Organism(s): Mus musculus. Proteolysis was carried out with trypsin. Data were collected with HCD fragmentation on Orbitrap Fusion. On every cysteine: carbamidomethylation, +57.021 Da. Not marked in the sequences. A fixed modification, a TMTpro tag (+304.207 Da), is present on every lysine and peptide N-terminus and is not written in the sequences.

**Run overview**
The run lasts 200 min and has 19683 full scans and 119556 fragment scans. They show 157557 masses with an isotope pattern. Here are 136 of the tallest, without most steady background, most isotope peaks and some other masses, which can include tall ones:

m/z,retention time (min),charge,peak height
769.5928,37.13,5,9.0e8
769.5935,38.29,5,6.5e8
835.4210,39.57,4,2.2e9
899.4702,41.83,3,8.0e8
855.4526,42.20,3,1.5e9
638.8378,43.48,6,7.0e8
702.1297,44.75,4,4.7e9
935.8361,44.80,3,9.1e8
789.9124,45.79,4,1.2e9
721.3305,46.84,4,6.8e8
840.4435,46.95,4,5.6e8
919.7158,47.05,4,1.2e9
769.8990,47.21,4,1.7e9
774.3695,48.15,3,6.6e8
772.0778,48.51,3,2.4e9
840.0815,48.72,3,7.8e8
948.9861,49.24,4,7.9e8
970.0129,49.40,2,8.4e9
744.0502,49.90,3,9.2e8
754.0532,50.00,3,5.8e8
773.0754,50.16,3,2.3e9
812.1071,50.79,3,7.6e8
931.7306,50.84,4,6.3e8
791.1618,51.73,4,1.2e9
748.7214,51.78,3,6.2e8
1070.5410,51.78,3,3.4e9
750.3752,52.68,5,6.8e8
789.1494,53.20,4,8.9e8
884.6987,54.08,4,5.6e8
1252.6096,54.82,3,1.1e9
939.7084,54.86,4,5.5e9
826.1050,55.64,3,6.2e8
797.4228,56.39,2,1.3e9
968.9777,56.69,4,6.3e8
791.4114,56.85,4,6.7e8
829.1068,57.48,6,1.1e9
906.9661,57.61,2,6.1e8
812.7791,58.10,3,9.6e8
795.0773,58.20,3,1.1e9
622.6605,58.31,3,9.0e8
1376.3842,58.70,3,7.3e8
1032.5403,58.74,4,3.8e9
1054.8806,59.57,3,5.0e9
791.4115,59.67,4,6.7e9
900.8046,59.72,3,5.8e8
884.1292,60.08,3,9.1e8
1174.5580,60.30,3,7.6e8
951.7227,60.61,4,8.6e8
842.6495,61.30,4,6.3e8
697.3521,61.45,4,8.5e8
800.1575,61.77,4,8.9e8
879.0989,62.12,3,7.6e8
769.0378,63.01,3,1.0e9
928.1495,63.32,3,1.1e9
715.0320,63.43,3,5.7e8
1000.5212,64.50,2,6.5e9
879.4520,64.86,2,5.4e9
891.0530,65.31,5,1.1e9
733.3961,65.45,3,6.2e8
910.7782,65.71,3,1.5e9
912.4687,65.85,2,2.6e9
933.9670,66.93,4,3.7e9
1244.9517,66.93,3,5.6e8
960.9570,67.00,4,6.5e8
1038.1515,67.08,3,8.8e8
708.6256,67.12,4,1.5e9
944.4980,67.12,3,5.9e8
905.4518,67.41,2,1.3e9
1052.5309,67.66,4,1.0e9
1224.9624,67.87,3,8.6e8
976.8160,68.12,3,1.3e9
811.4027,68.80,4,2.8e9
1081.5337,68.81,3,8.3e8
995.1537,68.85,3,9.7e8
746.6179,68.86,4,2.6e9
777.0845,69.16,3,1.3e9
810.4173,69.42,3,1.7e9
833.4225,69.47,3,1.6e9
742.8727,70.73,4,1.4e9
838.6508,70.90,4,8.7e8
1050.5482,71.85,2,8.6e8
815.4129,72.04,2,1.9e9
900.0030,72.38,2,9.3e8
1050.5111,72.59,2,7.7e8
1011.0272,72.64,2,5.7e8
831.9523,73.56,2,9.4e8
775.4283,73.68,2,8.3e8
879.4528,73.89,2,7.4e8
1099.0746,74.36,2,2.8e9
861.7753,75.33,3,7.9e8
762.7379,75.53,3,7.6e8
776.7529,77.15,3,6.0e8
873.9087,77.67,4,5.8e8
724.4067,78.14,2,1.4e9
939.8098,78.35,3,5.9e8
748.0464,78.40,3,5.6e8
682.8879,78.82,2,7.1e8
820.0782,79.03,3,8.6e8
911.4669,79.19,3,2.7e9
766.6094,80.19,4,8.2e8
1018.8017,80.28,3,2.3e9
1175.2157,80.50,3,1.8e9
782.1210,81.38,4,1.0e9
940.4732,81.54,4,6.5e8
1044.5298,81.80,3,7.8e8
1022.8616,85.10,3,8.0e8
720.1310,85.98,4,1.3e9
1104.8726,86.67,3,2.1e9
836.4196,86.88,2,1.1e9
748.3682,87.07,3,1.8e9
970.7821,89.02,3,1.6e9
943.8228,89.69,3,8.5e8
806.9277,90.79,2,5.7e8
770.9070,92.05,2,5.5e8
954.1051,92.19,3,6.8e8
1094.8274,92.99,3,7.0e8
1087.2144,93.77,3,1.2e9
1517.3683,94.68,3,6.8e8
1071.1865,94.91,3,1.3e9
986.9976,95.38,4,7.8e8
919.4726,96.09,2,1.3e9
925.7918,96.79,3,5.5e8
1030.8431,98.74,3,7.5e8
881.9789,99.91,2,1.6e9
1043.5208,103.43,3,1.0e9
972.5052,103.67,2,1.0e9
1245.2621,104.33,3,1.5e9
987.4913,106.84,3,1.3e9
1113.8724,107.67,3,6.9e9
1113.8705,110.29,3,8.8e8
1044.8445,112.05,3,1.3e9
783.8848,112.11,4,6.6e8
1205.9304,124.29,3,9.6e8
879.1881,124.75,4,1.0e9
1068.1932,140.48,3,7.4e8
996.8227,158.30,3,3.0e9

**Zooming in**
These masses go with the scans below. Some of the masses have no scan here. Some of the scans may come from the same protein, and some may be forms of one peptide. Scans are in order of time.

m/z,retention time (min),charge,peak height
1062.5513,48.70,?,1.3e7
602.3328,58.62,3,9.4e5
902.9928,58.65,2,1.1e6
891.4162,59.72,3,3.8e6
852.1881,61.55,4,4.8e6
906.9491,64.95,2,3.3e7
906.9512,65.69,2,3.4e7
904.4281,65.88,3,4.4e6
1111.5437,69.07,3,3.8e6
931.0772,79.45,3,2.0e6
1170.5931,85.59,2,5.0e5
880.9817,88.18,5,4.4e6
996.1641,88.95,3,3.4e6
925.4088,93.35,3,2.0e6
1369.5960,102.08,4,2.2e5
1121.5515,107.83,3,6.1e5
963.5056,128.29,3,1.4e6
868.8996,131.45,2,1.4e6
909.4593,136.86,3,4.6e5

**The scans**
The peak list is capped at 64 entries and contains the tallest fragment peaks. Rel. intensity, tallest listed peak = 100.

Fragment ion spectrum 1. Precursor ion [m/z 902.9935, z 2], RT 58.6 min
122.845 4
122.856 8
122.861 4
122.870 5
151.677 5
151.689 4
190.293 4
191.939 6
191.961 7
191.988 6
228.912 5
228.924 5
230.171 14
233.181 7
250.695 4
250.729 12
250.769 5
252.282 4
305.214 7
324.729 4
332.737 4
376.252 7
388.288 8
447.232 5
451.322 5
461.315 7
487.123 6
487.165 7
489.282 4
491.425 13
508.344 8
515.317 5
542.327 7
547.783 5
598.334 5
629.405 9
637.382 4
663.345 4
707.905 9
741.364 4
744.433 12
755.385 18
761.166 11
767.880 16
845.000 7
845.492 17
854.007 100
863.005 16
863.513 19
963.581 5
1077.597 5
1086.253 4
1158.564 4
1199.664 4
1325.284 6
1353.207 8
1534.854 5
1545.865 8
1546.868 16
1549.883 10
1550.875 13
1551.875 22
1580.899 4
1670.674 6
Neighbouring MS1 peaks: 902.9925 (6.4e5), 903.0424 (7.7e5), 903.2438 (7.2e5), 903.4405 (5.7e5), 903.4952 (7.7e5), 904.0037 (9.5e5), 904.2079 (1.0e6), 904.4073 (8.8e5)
Annotation:
451.322: y1 +K
508.344: y2 +G
637.382: y3 +E
963.581: y6 +VNL
461.315: b1 +R
629.405: b3-H3PO4
744.433: b4-H3PO4
1199.664: b8-H3PO4
854.007: precursor-H3PO4++
305.214: cleaved tag
Ranking: {"RVS(+79.97)DVNLEGK": "high"}
Protein: Protein unc-80 homolog (Unc80, Q8BLN6)

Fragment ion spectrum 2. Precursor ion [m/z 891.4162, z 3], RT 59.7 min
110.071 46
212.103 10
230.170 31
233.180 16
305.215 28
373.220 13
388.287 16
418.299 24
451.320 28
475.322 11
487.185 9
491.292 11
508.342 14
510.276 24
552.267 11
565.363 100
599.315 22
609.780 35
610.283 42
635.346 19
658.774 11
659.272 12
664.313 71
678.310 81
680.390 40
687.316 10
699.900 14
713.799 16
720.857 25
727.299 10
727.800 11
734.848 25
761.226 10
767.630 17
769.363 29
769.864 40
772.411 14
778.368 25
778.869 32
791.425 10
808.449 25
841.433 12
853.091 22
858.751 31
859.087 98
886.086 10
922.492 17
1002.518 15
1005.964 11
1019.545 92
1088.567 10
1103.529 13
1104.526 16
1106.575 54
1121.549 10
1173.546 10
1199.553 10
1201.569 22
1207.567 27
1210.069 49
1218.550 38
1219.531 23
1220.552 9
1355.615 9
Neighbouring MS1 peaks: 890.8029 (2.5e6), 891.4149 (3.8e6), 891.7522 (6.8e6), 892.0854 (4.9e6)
Annotation:
451.320: y1 +K
508.342: y2 +G
565.363: y3 +G
680.390: y4 +D
808.449: y5 +Q
922.492: y6 +N
1019.545: y7 +P
510.276: y7++
1106.575: y8 +S
418.299: b1 +L
475.322: b2 +G
635.346: b3 +C
772.411: b4 +H
658.774: b8++
727.299: b9++ +H
791.425: y5-NH3
1002.518: y7-NH3
1088.567: y8-H2O
841.433: b5-H3PO4
1103.529: b7-H3PO4
552.267: b7-H3PO4++
1218.550: b8-H3PO4
609.780: b8-H3PO4++
1355.615: b9-H3PO4
678.310: b9-H3PO4++
734.848: b10-H3PO4++
778.368: b11-H3PO4++
212.103: internal PN
110.071: immonium H
305.215: cleaved tag
610.283: b8-H3PO4++ 13C
659.272: b8++ 13C
727.800: b9++ 13C
778.869: b11-H3PO4++ 13C
1104.526: b7-H3PO4 13C
Ranking: {"LGCHS(+79.97)FDDHLSPNQDGGK": "very high"}
Protein: Protein unc-80 homolog (Unc80, Q8BLN6)

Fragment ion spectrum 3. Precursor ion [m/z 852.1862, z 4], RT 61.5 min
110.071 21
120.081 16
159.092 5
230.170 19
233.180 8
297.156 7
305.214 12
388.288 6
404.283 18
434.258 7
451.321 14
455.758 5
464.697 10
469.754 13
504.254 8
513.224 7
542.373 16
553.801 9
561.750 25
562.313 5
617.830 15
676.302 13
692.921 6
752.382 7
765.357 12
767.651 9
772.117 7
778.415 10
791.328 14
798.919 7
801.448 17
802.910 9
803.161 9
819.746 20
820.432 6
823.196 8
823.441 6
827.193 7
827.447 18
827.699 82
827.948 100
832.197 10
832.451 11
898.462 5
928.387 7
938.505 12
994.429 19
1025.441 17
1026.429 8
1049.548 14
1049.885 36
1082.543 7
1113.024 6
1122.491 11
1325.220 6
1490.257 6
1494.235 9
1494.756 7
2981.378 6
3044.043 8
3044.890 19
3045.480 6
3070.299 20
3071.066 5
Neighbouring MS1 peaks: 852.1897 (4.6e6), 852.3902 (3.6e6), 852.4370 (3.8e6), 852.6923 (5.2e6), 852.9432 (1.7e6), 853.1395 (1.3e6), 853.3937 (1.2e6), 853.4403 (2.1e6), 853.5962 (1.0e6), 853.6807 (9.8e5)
Annotation:
451.321: y1 +K
542.373: y4++ +SLK
692.921: y7++ +GED
434.258: b1 +E
765.357: b4 +SED
994.429: b6 +ND
798.919: b9++ +LGK
1113.024: b15-H3PO4++
827.699: precursor-H3PO4++++
305.214: cleaved tag
827.948: precursor-H3PO4++++ 13C
Ranking: {"ESEDNDLGKES(+79.97)EGEDSLKK": "high"}
Protein: 17S U2 SnRNP complex component HTATSF1 (Htatsf1, Q8BGC0)

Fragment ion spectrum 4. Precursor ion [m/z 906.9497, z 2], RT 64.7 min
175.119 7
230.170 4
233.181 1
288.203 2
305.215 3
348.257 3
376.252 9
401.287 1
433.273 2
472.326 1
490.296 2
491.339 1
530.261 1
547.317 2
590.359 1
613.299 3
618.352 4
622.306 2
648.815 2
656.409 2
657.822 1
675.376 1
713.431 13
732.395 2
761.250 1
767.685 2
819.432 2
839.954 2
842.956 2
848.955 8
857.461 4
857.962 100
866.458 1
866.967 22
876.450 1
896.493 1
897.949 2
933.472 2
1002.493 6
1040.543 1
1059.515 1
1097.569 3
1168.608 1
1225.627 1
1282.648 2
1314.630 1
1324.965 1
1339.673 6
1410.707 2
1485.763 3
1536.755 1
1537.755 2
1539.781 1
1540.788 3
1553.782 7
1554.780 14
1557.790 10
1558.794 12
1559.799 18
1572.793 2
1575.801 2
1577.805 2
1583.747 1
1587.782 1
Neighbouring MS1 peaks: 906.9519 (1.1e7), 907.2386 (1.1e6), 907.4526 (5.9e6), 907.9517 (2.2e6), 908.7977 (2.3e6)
Annotation:
175.119: y1 +R
288.203: y2 +L
401.287: y3 +I
472.326: y4 +A
656.409: y6 +PS
713.431: y7 +G
376.252: b1 +A
433.273: b2 +G
490.296: b3 +G
547.317: b4 +G
618.352: b5 +A
675.376: b6 +G
732.395: b7 +G
819.432: b8 +S
876.450: b9 +G
933.472: b10 +G
896.493: y10-H3PO4
1040.543: y12-H3PO4
1097.569: y13-H3PO4
1168.608: y14-H3PO4
1225.627: y15-H3PO4
1282.648: y16-H3PO4
1339.673: y17-H3PO4
1002.493: b11-H3PO4
1059.515: b12-H3PO4
1314.630: b15-H3PO4
348.257: a1
590.359: a5
857.962: precursor-H3PO4++
897.949: precursor-H2O++
305.215: cleaved tag
Ranking: {"AGGGAGGSGGS(+79.97)GPSAILR": "very high"}
Protein: Voltage-dependent calcium channel gamma-8 subunit (Cacng8, Q8VHW2)

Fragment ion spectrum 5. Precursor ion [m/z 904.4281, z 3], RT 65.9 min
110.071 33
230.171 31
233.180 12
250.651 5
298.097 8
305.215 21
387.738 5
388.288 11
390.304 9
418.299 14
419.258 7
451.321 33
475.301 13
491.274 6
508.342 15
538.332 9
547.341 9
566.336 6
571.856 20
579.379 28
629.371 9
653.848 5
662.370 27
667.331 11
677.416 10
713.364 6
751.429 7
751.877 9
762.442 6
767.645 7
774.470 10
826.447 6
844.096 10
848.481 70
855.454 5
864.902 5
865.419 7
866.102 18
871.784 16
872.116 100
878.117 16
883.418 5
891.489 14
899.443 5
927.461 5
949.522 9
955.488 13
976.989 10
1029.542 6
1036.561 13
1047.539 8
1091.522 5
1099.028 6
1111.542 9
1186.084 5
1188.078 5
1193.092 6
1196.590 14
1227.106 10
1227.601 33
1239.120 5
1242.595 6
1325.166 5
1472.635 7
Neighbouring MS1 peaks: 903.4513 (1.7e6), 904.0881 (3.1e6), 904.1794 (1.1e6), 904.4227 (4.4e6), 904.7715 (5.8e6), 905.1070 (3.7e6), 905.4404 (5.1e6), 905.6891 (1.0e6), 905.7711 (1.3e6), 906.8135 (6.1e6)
Annotation:
451.321: y1 +K
508.342: y2 +G
579.379: y3 +A
751.429: y5 +GD
848.481: y6 +P
949.522: y7 +T
1036.561: y8 +S
1196.590: y9 +C
667.331: y10++ +H
419.258: b1 +N
713.364: b3 +FM(+15.99)
826.447: b4 +L
955.488: b5 +E
891.489: b5-CH4SO
1111.542: b7-H3PO4
538.332: a2
110.071: immonium H
305.215: cleaved tag
Ranking: {"NFM(+15.99)LESS(+79.97)PAHCSTPGDAGK at M+1": "moderate", "NFM(+15.99)LES(+79.97)SPAHCSTPGDAGK at M+1": "very low"}
The site of the modification is ambiguous.
Protein: Protein unc-80 homolog (Unc80, Q8BLN6)

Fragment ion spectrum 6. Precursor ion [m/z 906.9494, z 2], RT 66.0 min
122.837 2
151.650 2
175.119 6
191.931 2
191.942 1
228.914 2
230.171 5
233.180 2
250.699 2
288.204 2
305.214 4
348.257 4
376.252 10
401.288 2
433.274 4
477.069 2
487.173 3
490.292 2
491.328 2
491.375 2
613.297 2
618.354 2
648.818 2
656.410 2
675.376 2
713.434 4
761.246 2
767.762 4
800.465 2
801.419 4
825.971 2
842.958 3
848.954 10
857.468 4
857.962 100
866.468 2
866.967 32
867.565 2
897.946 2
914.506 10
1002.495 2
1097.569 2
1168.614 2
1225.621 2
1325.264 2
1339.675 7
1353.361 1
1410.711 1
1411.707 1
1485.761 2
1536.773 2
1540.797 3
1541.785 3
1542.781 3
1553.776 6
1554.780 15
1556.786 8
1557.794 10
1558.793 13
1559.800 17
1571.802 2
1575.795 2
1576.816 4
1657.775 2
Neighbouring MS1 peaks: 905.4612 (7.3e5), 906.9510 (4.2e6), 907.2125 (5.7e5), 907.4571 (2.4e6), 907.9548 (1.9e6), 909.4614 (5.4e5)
Same precursor as scan 4. A modification may sit on another residue here, which would move the fragments between the two sites. Recurring here: scan 4's b3, b5, b6, y1, y2, y3, y6 and y7.
Annotation:
175.119: y1 +R
288.204: y2 +L
401.288: y3 +I
656.410: y6 +PSA
713.434: y7 +G
800.465: y8 +S
914.506: y10 +GG
376.252: b1 +A
433.274: b2 +G
490.292: b3 +G
618.354: b5 +GA
675.376: b6 +G
1097.569: y13-H3PO4
1168.614: y14-H3PO4
1225.621: y15-H3PO4
1339.675: y17-H3PO4
801.419: b8-H3PO4
1002.495: b11-H3PO4
1540.797: b17-H3PO4
348.257: a1
857.962: precursor-H3PO4++
897.946: precursor-H2O++
305.214: cleaved tag
Ranking: {"AGGGAGGS(+79.97)GGSGPSAILR": "very high"}
Protein: Voltage-dependent calcium channel gamma-8 subunit (Cacng8, Q8VHW2)

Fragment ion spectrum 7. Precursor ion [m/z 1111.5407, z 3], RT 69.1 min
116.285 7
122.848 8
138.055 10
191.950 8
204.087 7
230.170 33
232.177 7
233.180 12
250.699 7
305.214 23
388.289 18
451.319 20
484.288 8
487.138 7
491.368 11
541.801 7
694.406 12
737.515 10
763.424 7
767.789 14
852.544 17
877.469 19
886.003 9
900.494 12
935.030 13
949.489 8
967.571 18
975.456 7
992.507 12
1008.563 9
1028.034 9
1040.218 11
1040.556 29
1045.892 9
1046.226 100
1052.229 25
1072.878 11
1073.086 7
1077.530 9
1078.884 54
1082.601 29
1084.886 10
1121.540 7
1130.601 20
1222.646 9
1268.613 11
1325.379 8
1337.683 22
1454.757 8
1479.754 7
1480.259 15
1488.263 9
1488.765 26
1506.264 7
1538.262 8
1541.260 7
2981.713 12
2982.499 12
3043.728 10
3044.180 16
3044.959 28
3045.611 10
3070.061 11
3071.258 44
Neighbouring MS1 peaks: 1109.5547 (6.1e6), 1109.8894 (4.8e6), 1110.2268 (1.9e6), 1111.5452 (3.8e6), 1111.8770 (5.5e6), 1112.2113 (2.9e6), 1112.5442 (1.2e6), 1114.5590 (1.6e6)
Annotation:
451.319: y1 +K
694.406: y3 +NE
975.456: y5 +NS(+79.97)
949.489: y10++
737.515: b1 +K
852.544: b2 +D
967.571: b3 +D
484.288: b3++
1082.601: b4 +D
541.801: b4++
763.424: y4-H3PO4
877.469: y5-H3PO4
992.507: y6-H3PO4
1121.540: y7-H3PO4
1268.613: y8-H3PO4
900.494: y10-H3PO4++
1222.646: b6-H3PO4
1337.683: b7-H3PO4
935.030: b9-H3PO4++
1008.563: b10-H3PO4++
1073.086: b11-H3PO4++
1130.601: b12-H3PO4++
1078.884: precursor-H3PO4+++
305.214: cleaved tag
Ranking: {"KDDDAS(+79.97)DKVFEDNS(+79.97)NEK": "very high"}
Protein: 17S U2 SnRNP complex component HTATSF1 (Htatsf1, Q8BGC0)

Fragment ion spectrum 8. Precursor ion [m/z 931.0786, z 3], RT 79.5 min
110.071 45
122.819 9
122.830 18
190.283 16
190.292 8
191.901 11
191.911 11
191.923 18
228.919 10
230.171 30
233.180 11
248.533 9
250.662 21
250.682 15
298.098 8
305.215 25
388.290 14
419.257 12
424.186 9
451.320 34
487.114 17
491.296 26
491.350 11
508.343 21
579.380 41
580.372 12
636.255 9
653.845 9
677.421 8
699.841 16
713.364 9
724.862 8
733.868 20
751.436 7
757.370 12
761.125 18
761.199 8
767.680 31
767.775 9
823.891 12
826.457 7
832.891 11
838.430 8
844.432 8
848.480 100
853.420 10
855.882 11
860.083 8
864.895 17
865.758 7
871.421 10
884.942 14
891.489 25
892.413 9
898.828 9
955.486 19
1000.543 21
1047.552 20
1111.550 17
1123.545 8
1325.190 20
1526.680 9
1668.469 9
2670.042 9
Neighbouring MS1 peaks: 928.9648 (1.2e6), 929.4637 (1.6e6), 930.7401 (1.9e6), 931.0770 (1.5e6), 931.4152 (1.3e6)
Annotation:
451.320: y1 +K
508.343: y2 +G
579.380: y3 +A
751.436: y5 +GD
848.480: y6 +P
419.257: b1 +N
713.364: b3 +FM(+15.99)
826.457: b4 +L
955.486: b5 +E
891.489: b5-CH4SO
1111.550: b7-H3PO4
110.071: immonium H
305.215: cleaved tag
Ranking: {"NFM(+15.99)LESS(+79.97)PAHCST(+79.97)PGDAGK at M+1": "very low", "NFM(+15.99)LESS(+79.97)PAHCS(+79.97)TPGDAGK at M+1": "very low", "NFM(+15.99)LESSPAHCS(+79.97)T(+79.97)PGDAGK at M+1": "very low", "NFM(+15.99)LES(+79.97)SPAHCST(+79.97)PGDAGK at M+1": "very low"}
The site of the modification is ambiguous.
Protein: Protein unc-80 homolog (Unc80, Q8BLN6)

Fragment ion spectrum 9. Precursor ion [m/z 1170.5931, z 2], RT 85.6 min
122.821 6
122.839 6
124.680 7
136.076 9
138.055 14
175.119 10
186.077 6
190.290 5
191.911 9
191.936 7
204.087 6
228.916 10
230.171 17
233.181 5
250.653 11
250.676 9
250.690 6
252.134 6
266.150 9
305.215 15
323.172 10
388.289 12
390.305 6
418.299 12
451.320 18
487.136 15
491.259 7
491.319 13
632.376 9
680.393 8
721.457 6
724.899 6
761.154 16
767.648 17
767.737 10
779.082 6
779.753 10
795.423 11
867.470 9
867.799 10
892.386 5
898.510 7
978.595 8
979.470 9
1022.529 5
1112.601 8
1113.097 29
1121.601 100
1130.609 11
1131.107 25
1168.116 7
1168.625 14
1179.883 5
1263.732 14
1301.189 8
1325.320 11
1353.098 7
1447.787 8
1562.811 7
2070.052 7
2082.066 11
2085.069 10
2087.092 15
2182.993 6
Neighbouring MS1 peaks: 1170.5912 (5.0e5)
Annotation:
451.320: y1 +K
721.457: y4 +GNV
978.595: y7 +GTV
1263.732: y9 +ER
632.376: y9++
418.299: b1 +L
680.393: b3 +FD
795.423: b4 +D
1447.787: y11-H3PO4
1562.811: y12-H3PO4
979.470: b6-H3PO4
390.305: a1
1121.601: precursor-H3PO4++
305.215: cleaved tag
Ranking: {"LFDDS(+79.97)DERGTVGNVK": "very high"}
Protein: 17S U2 SnRNP complex component HTATSF1 (Htatsf1, Q8BGC0)

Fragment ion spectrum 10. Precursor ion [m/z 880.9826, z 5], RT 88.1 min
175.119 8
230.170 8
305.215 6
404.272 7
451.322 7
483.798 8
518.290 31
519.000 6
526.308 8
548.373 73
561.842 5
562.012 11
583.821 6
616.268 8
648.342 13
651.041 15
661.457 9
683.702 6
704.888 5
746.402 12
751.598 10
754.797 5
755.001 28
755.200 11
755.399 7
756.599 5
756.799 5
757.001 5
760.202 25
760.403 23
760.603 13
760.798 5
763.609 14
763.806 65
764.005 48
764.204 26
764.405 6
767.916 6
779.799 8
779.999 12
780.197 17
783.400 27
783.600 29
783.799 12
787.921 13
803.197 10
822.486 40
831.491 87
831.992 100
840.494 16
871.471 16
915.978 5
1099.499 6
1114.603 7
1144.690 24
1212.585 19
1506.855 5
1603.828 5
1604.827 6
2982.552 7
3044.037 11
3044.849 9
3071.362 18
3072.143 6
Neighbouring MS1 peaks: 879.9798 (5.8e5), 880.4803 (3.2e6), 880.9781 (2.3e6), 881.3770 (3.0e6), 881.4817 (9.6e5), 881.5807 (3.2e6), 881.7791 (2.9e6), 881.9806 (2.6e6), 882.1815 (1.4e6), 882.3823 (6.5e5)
Annotation:
175.119: y1 +R
616.268: b3 +GS(+79.97)S
518.290: b3-H3PO4
305.215: cleaved tag
Ranking: {"GS(+79.97)SWGGSSSAFIHQIENQGSPGQPCRSSSHDEEENNR at M+1": "very low", "GSS(+79.97)WGGSSSAFIHQIENQGSPGQPCRSSSHDEEENNR at M+1": "very low"}
The site of the modification is ambiguous.
Protein: Protein unc-80 homolog (Unc80, Q8BLN6), if the peptide is right

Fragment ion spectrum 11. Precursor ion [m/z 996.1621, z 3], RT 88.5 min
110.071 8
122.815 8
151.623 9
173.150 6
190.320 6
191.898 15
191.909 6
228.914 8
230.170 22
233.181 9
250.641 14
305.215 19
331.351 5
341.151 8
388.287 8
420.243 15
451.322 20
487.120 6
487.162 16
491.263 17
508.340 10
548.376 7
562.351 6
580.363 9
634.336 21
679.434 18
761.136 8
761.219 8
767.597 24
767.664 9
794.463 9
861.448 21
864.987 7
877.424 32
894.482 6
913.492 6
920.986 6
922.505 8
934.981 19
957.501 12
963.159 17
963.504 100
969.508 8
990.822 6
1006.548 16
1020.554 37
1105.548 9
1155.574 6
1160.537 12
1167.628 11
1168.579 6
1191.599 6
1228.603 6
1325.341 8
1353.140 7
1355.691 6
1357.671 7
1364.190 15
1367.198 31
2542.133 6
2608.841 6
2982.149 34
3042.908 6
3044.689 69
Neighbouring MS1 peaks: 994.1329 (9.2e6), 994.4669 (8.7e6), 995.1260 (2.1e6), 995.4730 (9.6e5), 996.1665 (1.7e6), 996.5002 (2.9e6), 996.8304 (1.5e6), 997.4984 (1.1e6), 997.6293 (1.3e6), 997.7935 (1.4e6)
Annotation:
451.322: y1 +K
580.363: y2 +E
679.434: y3 +V
794.463: y4 +D
1020.554: y6 +PE
1167.628: y7 +F
864.987: y9++ +KE
922.505: y10++ +D
420.243: b1 +D
634.336: b3 +VD
877.424: b5 +QD
562.351: y2-H2O
913.492: y10-H2O++
1006.548: y12-H3PO4++
1168.579: y14-NH3++
1160.537: b8-H3PO4
861.448: b10-H3PO4++
934.981: b11-H3PO4++
1105.548: b14-H3PO4++
963.504: precursor-H3PO4+++
305.215: cleaved tag
Ranking: {"DVDQDVS(+79.97)DKEFPEDVEK": "very high"}
Protein: 17S U2 SnRNP complex component HTATSF1 (Htatsf1, Q8BGC0)

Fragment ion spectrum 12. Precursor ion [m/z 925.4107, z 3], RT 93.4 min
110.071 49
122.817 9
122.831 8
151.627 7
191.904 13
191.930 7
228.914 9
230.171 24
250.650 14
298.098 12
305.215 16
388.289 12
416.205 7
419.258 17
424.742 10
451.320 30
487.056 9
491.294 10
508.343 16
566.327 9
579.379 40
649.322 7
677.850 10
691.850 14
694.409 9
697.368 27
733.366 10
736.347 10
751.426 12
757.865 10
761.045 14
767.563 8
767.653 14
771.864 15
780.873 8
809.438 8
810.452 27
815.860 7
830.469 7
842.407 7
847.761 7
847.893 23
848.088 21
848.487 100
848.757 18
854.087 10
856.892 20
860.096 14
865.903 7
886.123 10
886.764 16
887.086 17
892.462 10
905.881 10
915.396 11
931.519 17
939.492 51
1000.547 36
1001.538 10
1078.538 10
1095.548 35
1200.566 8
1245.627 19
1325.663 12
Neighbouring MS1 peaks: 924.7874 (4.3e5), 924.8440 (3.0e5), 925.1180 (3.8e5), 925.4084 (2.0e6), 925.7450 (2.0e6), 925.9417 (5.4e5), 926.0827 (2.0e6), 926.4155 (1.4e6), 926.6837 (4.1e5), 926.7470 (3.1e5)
Annotation:
451.320: y1 +K
508.343: y2 +G
579.379: y3 +A
694.409: y4 +D
751.426: y5 +G
848.487: y6 +P
424.742: y6++
419.258: b1 +N
566.327: b2 +F
697.368: b3 +M
810.452: b4 +L
939.492: b5 +E
830.469: y6-H2O
931.519: y7-H3PO4
1095.548: b7-H3PO4
780.873: b11-H3PO4++
298.098: internal HC
110.071: immonium H
305.215: cleaved tag
Ranking: {"NFMLESS(+79.97)PAHCST(+79.97)PGDAGK": "low", "NFMLESSPAHCS(+79.97)T(+79.97)PGDAGK": "very low", "NFMLES(+79.97)SPAHCST(+79.97)PGDAGK": "very low", "NFMLESS(+79.97)PAHCS(+79.97)TPGDAGK": "very low"}
The site of the modification is ambiguous.
Protein: Protein unc-80 homolog (Unc80, Q8BLN6)

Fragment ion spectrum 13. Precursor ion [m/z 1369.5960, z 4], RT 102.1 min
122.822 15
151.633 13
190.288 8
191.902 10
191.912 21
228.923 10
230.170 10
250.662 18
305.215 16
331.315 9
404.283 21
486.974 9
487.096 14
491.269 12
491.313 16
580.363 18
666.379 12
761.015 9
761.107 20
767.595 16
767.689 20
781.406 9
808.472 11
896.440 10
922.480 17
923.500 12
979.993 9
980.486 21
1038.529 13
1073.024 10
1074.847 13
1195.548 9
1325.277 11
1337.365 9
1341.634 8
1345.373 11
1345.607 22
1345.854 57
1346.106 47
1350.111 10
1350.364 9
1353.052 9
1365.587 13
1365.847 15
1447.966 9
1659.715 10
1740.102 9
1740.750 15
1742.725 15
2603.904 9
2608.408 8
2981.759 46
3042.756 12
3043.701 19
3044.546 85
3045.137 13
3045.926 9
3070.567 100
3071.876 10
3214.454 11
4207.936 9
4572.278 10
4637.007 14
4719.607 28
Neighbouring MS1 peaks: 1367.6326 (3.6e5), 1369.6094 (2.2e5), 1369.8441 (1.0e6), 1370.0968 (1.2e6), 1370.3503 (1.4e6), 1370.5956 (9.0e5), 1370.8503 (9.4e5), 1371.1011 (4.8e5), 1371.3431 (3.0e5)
Annotation:
580.363: y2 +EK
808.472: y4 +ID
923.500: y5 +D
404.283: b1 +V
666.379: b3 +FD
781.406: b4 +D
896.440: b5 +D
305.215: cleaved tag
Ranking: {"VFDDDS(+79.97)DDIEEEEEADEKECEDADDKEEDNDIDEK": "low"}
Protein: 17S U2 SnRNP complex component HTATSF1 (Htatsf1, Q8BGC0), if the peptide is right

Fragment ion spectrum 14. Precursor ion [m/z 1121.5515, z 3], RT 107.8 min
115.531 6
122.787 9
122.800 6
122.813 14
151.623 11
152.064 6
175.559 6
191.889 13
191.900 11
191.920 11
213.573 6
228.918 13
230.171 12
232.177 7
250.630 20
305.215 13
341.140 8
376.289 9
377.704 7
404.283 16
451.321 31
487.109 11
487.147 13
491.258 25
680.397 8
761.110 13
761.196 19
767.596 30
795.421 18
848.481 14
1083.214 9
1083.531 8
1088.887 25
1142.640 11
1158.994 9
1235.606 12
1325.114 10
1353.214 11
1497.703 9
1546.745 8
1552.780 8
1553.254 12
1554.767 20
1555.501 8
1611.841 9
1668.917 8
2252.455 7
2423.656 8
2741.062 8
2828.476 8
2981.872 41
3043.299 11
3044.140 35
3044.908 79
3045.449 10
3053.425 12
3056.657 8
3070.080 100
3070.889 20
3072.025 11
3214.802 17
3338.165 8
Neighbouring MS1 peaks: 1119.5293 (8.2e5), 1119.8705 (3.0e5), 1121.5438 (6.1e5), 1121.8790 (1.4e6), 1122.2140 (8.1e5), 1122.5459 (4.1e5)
Annotation:
451.321: y1 +K
848.481: y5
1235.606: y8 +EEE
1497.703: y10 +FD
404.283: b1 +V
680.397: b3 +FE
795.421: b4 +D
376.289: a1
305.215: cleaved tag
Ranking: {"VFEDNS(+79.97)NEKLFDEEEGPNEK at M+1": "moderate", "VFEDNS(+79.97)N(+0.98)EKLFDEEEGPNEK": "very low", "VFEDN(+0.98)S(+79.97)NEKLFDEEEGPNEK": "very low"}
Deamidation and a 13C precursor both add about 1 Da.
Protein: 17S U2 SnRNP complex component HTATSF1 (Htatsf1, Q8BGC0)

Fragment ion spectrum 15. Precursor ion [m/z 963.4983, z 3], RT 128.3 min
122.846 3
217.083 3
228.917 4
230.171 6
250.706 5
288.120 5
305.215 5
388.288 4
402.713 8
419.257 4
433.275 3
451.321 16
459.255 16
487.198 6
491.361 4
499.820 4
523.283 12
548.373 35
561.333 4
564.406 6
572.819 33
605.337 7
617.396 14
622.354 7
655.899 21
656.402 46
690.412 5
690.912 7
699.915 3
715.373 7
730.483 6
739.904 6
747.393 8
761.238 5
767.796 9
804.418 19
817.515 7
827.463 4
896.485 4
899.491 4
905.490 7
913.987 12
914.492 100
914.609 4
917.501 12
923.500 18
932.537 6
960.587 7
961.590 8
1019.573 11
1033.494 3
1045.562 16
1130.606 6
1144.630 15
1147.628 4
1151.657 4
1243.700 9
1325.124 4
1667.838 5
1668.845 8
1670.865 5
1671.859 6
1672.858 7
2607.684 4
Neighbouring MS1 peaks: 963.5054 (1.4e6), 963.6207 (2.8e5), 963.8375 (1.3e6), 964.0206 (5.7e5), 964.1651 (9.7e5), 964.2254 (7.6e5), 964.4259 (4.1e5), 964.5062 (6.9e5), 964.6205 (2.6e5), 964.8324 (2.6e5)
Annotation:
451.321: y1 +K
548.373: y2 +P
715.373: y3 +S(+79.97)
433.275: b1 +Q
561.333: b2 +Q
747.393: b4 +GE
804.418: b5 +G
917.501: b6 +L
1045.562: b7 +Q
1144.630: b8 +V
1243.700: b9 +V
617.396: y3-H3PO4
730.483: y4-H3PO4
817.515: y5-H3PO4
932.537: y6-H3PO4
1019.573: y7-H3PO4
1147.628: y8-H3PO4
899.491: b6-H2O
288.120: internal SEA
305.215: cleaved tag
Ranking: {"QQGEGLQVVSEALQSDSIS(+79.97)PK": "very high"}
Protein: Protein unc-80 homolog (Unc80, Q8BLN6)

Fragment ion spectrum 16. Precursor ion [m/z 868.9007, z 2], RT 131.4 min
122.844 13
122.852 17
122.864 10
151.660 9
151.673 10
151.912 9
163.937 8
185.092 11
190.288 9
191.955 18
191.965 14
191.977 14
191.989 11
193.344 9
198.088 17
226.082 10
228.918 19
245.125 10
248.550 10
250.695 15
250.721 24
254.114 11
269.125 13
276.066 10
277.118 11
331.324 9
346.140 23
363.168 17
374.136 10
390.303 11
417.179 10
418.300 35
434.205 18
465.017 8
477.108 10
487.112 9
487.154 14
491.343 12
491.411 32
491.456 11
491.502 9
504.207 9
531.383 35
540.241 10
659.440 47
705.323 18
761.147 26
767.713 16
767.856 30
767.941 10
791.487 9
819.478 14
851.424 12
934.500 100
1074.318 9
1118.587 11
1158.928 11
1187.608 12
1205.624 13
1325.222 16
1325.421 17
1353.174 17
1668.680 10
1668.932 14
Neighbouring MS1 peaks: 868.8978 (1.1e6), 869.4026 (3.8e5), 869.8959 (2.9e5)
Annotation:
418.300: b1 +L
531.383: b2 +L
659.440: b3 +Q
819.478: b4 +C
934.500: b5 +D
1118.587: b7 +PS
1205.624: b8 +S
277.118: y2-NH3
363.168: y3-H3PO4
434.205: y4-H3PO4
705.323: y7-H3PO4
1187.608: b8-H2O
390.303: a1
Ranking: {"LLQCDPSSAS(+79.97)QF": "very high"}
Protein: Neuron-specific calcium-binding protein hippocalcin (Hpca, P84075) (or a close relative)

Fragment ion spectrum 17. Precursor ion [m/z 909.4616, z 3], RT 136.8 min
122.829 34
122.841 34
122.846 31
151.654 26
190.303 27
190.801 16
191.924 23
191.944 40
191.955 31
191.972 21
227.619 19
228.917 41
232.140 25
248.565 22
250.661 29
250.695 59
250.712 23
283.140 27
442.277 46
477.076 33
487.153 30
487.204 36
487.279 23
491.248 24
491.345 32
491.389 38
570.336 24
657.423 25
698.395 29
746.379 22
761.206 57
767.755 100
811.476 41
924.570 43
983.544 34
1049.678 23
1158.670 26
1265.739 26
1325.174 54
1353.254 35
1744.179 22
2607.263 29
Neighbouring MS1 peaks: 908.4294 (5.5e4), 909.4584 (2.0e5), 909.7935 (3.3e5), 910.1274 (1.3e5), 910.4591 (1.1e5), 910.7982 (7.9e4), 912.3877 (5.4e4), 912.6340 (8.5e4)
Annotation:
232.140: y2 +GR
442.277: y4 +PL
570.336: y5 +Q
698.395: y6 +Q
811.476: y7 +L
924.570: y8 +L
1265.739: y11 +QNV
657.423: b4-H3PO4
Ranking: {"VAS(+79.97)IQS(+79.97)EPGQQNVLLQQPLGR": "high"}
Protein: Protein unc-80 homolog (Unc80, Q8BLN6)

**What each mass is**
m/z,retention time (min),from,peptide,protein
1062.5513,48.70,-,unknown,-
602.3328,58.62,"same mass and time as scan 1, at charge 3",RVS(+79.97)DVNLEGK,Unc80
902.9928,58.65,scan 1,RVS(+79.97)DVNLEGK,Unc80
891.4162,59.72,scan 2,LGCHS(+79.97)FDDHLSPNQDGGK,Unc80
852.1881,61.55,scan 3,ESEDNDLGKES(+79.97)EGEDSLKK,Htatsf1
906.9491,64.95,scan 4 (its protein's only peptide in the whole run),AGGGAGGSGGS(+79.97)GPSAILR,Cacng8 (rests on one peptide)
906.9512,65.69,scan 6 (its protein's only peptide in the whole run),AGGGAGGS(+79.97)GGSGPSAILR,Cacng8 (rests on one peptide)
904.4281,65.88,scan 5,NFM(+15.99)LESS(+79.97)PAHCSTPGDAGK at M+1 (site uncertain),Unc80
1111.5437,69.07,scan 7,KDDDAS(+79.97)DKVFEDNS(+79.97)NEK,Htatsf1
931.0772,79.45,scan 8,NFM(+15.99)LESS(+79.97)PAHCST(+79.97)PGDAGK at M+1 (site uncertain),Unc80
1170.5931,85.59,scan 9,LFDDS(+79.97)DERGTVGNVK,Htatsf1
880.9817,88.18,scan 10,GS(+79.97)SWGGSSSAFIHQIENQGSPGQPCRSSSHDEEENNR at M+1 (only a guess),"Unc80, if the peptide is right"
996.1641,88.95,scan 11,DVDQDVS(+79.97)DKEFPEDVEK,Htatsf1
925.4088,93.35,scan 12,NFMLESS(+79.97)PAHCST(+79.97)PGDAGK (site uncertain),Unc80
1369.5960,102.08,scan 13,VFDDDS(+79.97)DDIEEEEEADEKECEDADDKEEDNDIDEK (uncertain),"Htatsf1, if the peptide is right"
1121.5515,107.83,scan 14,VFEDNS(+79.97)NEKLFDEEEGPNEK at M+1 (uncertain),Htatsf1
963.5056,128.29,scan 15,QQGEGLQVVSEALQSDSIS(+79.97)PK,Unc80
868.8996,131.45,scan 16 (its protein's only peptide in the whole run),LLQCDPSSAS(+79.97)QF,Hpca (or a close relative) (rests on one peptide)
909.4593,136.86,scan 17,VAS(+79.97)IQS(+79.97)EPGQQNVLLQQPLGR,Unc80

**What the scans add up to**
- Scans 1, 2, 5, 8, 12, 15 and 17: 5 peptides of Protein unc-80 homolog (Unc80, Q8BLN6). These scans cover residues 264-284, 1154-1171, 1612-1621, 2829-2847 and 3108-3128 of its 3326 residues. Scan 10 may belong here too.
- Scans 3, 7, 9, 11 and 14: 5 peptides of 17S U2 SnRNP complex component HTATSF1 (Htatsf1, Q8BGC0). These scans cover residues 518-536, 572-588 and 692-734 of its 757 residues. Scan 13 may belong here too.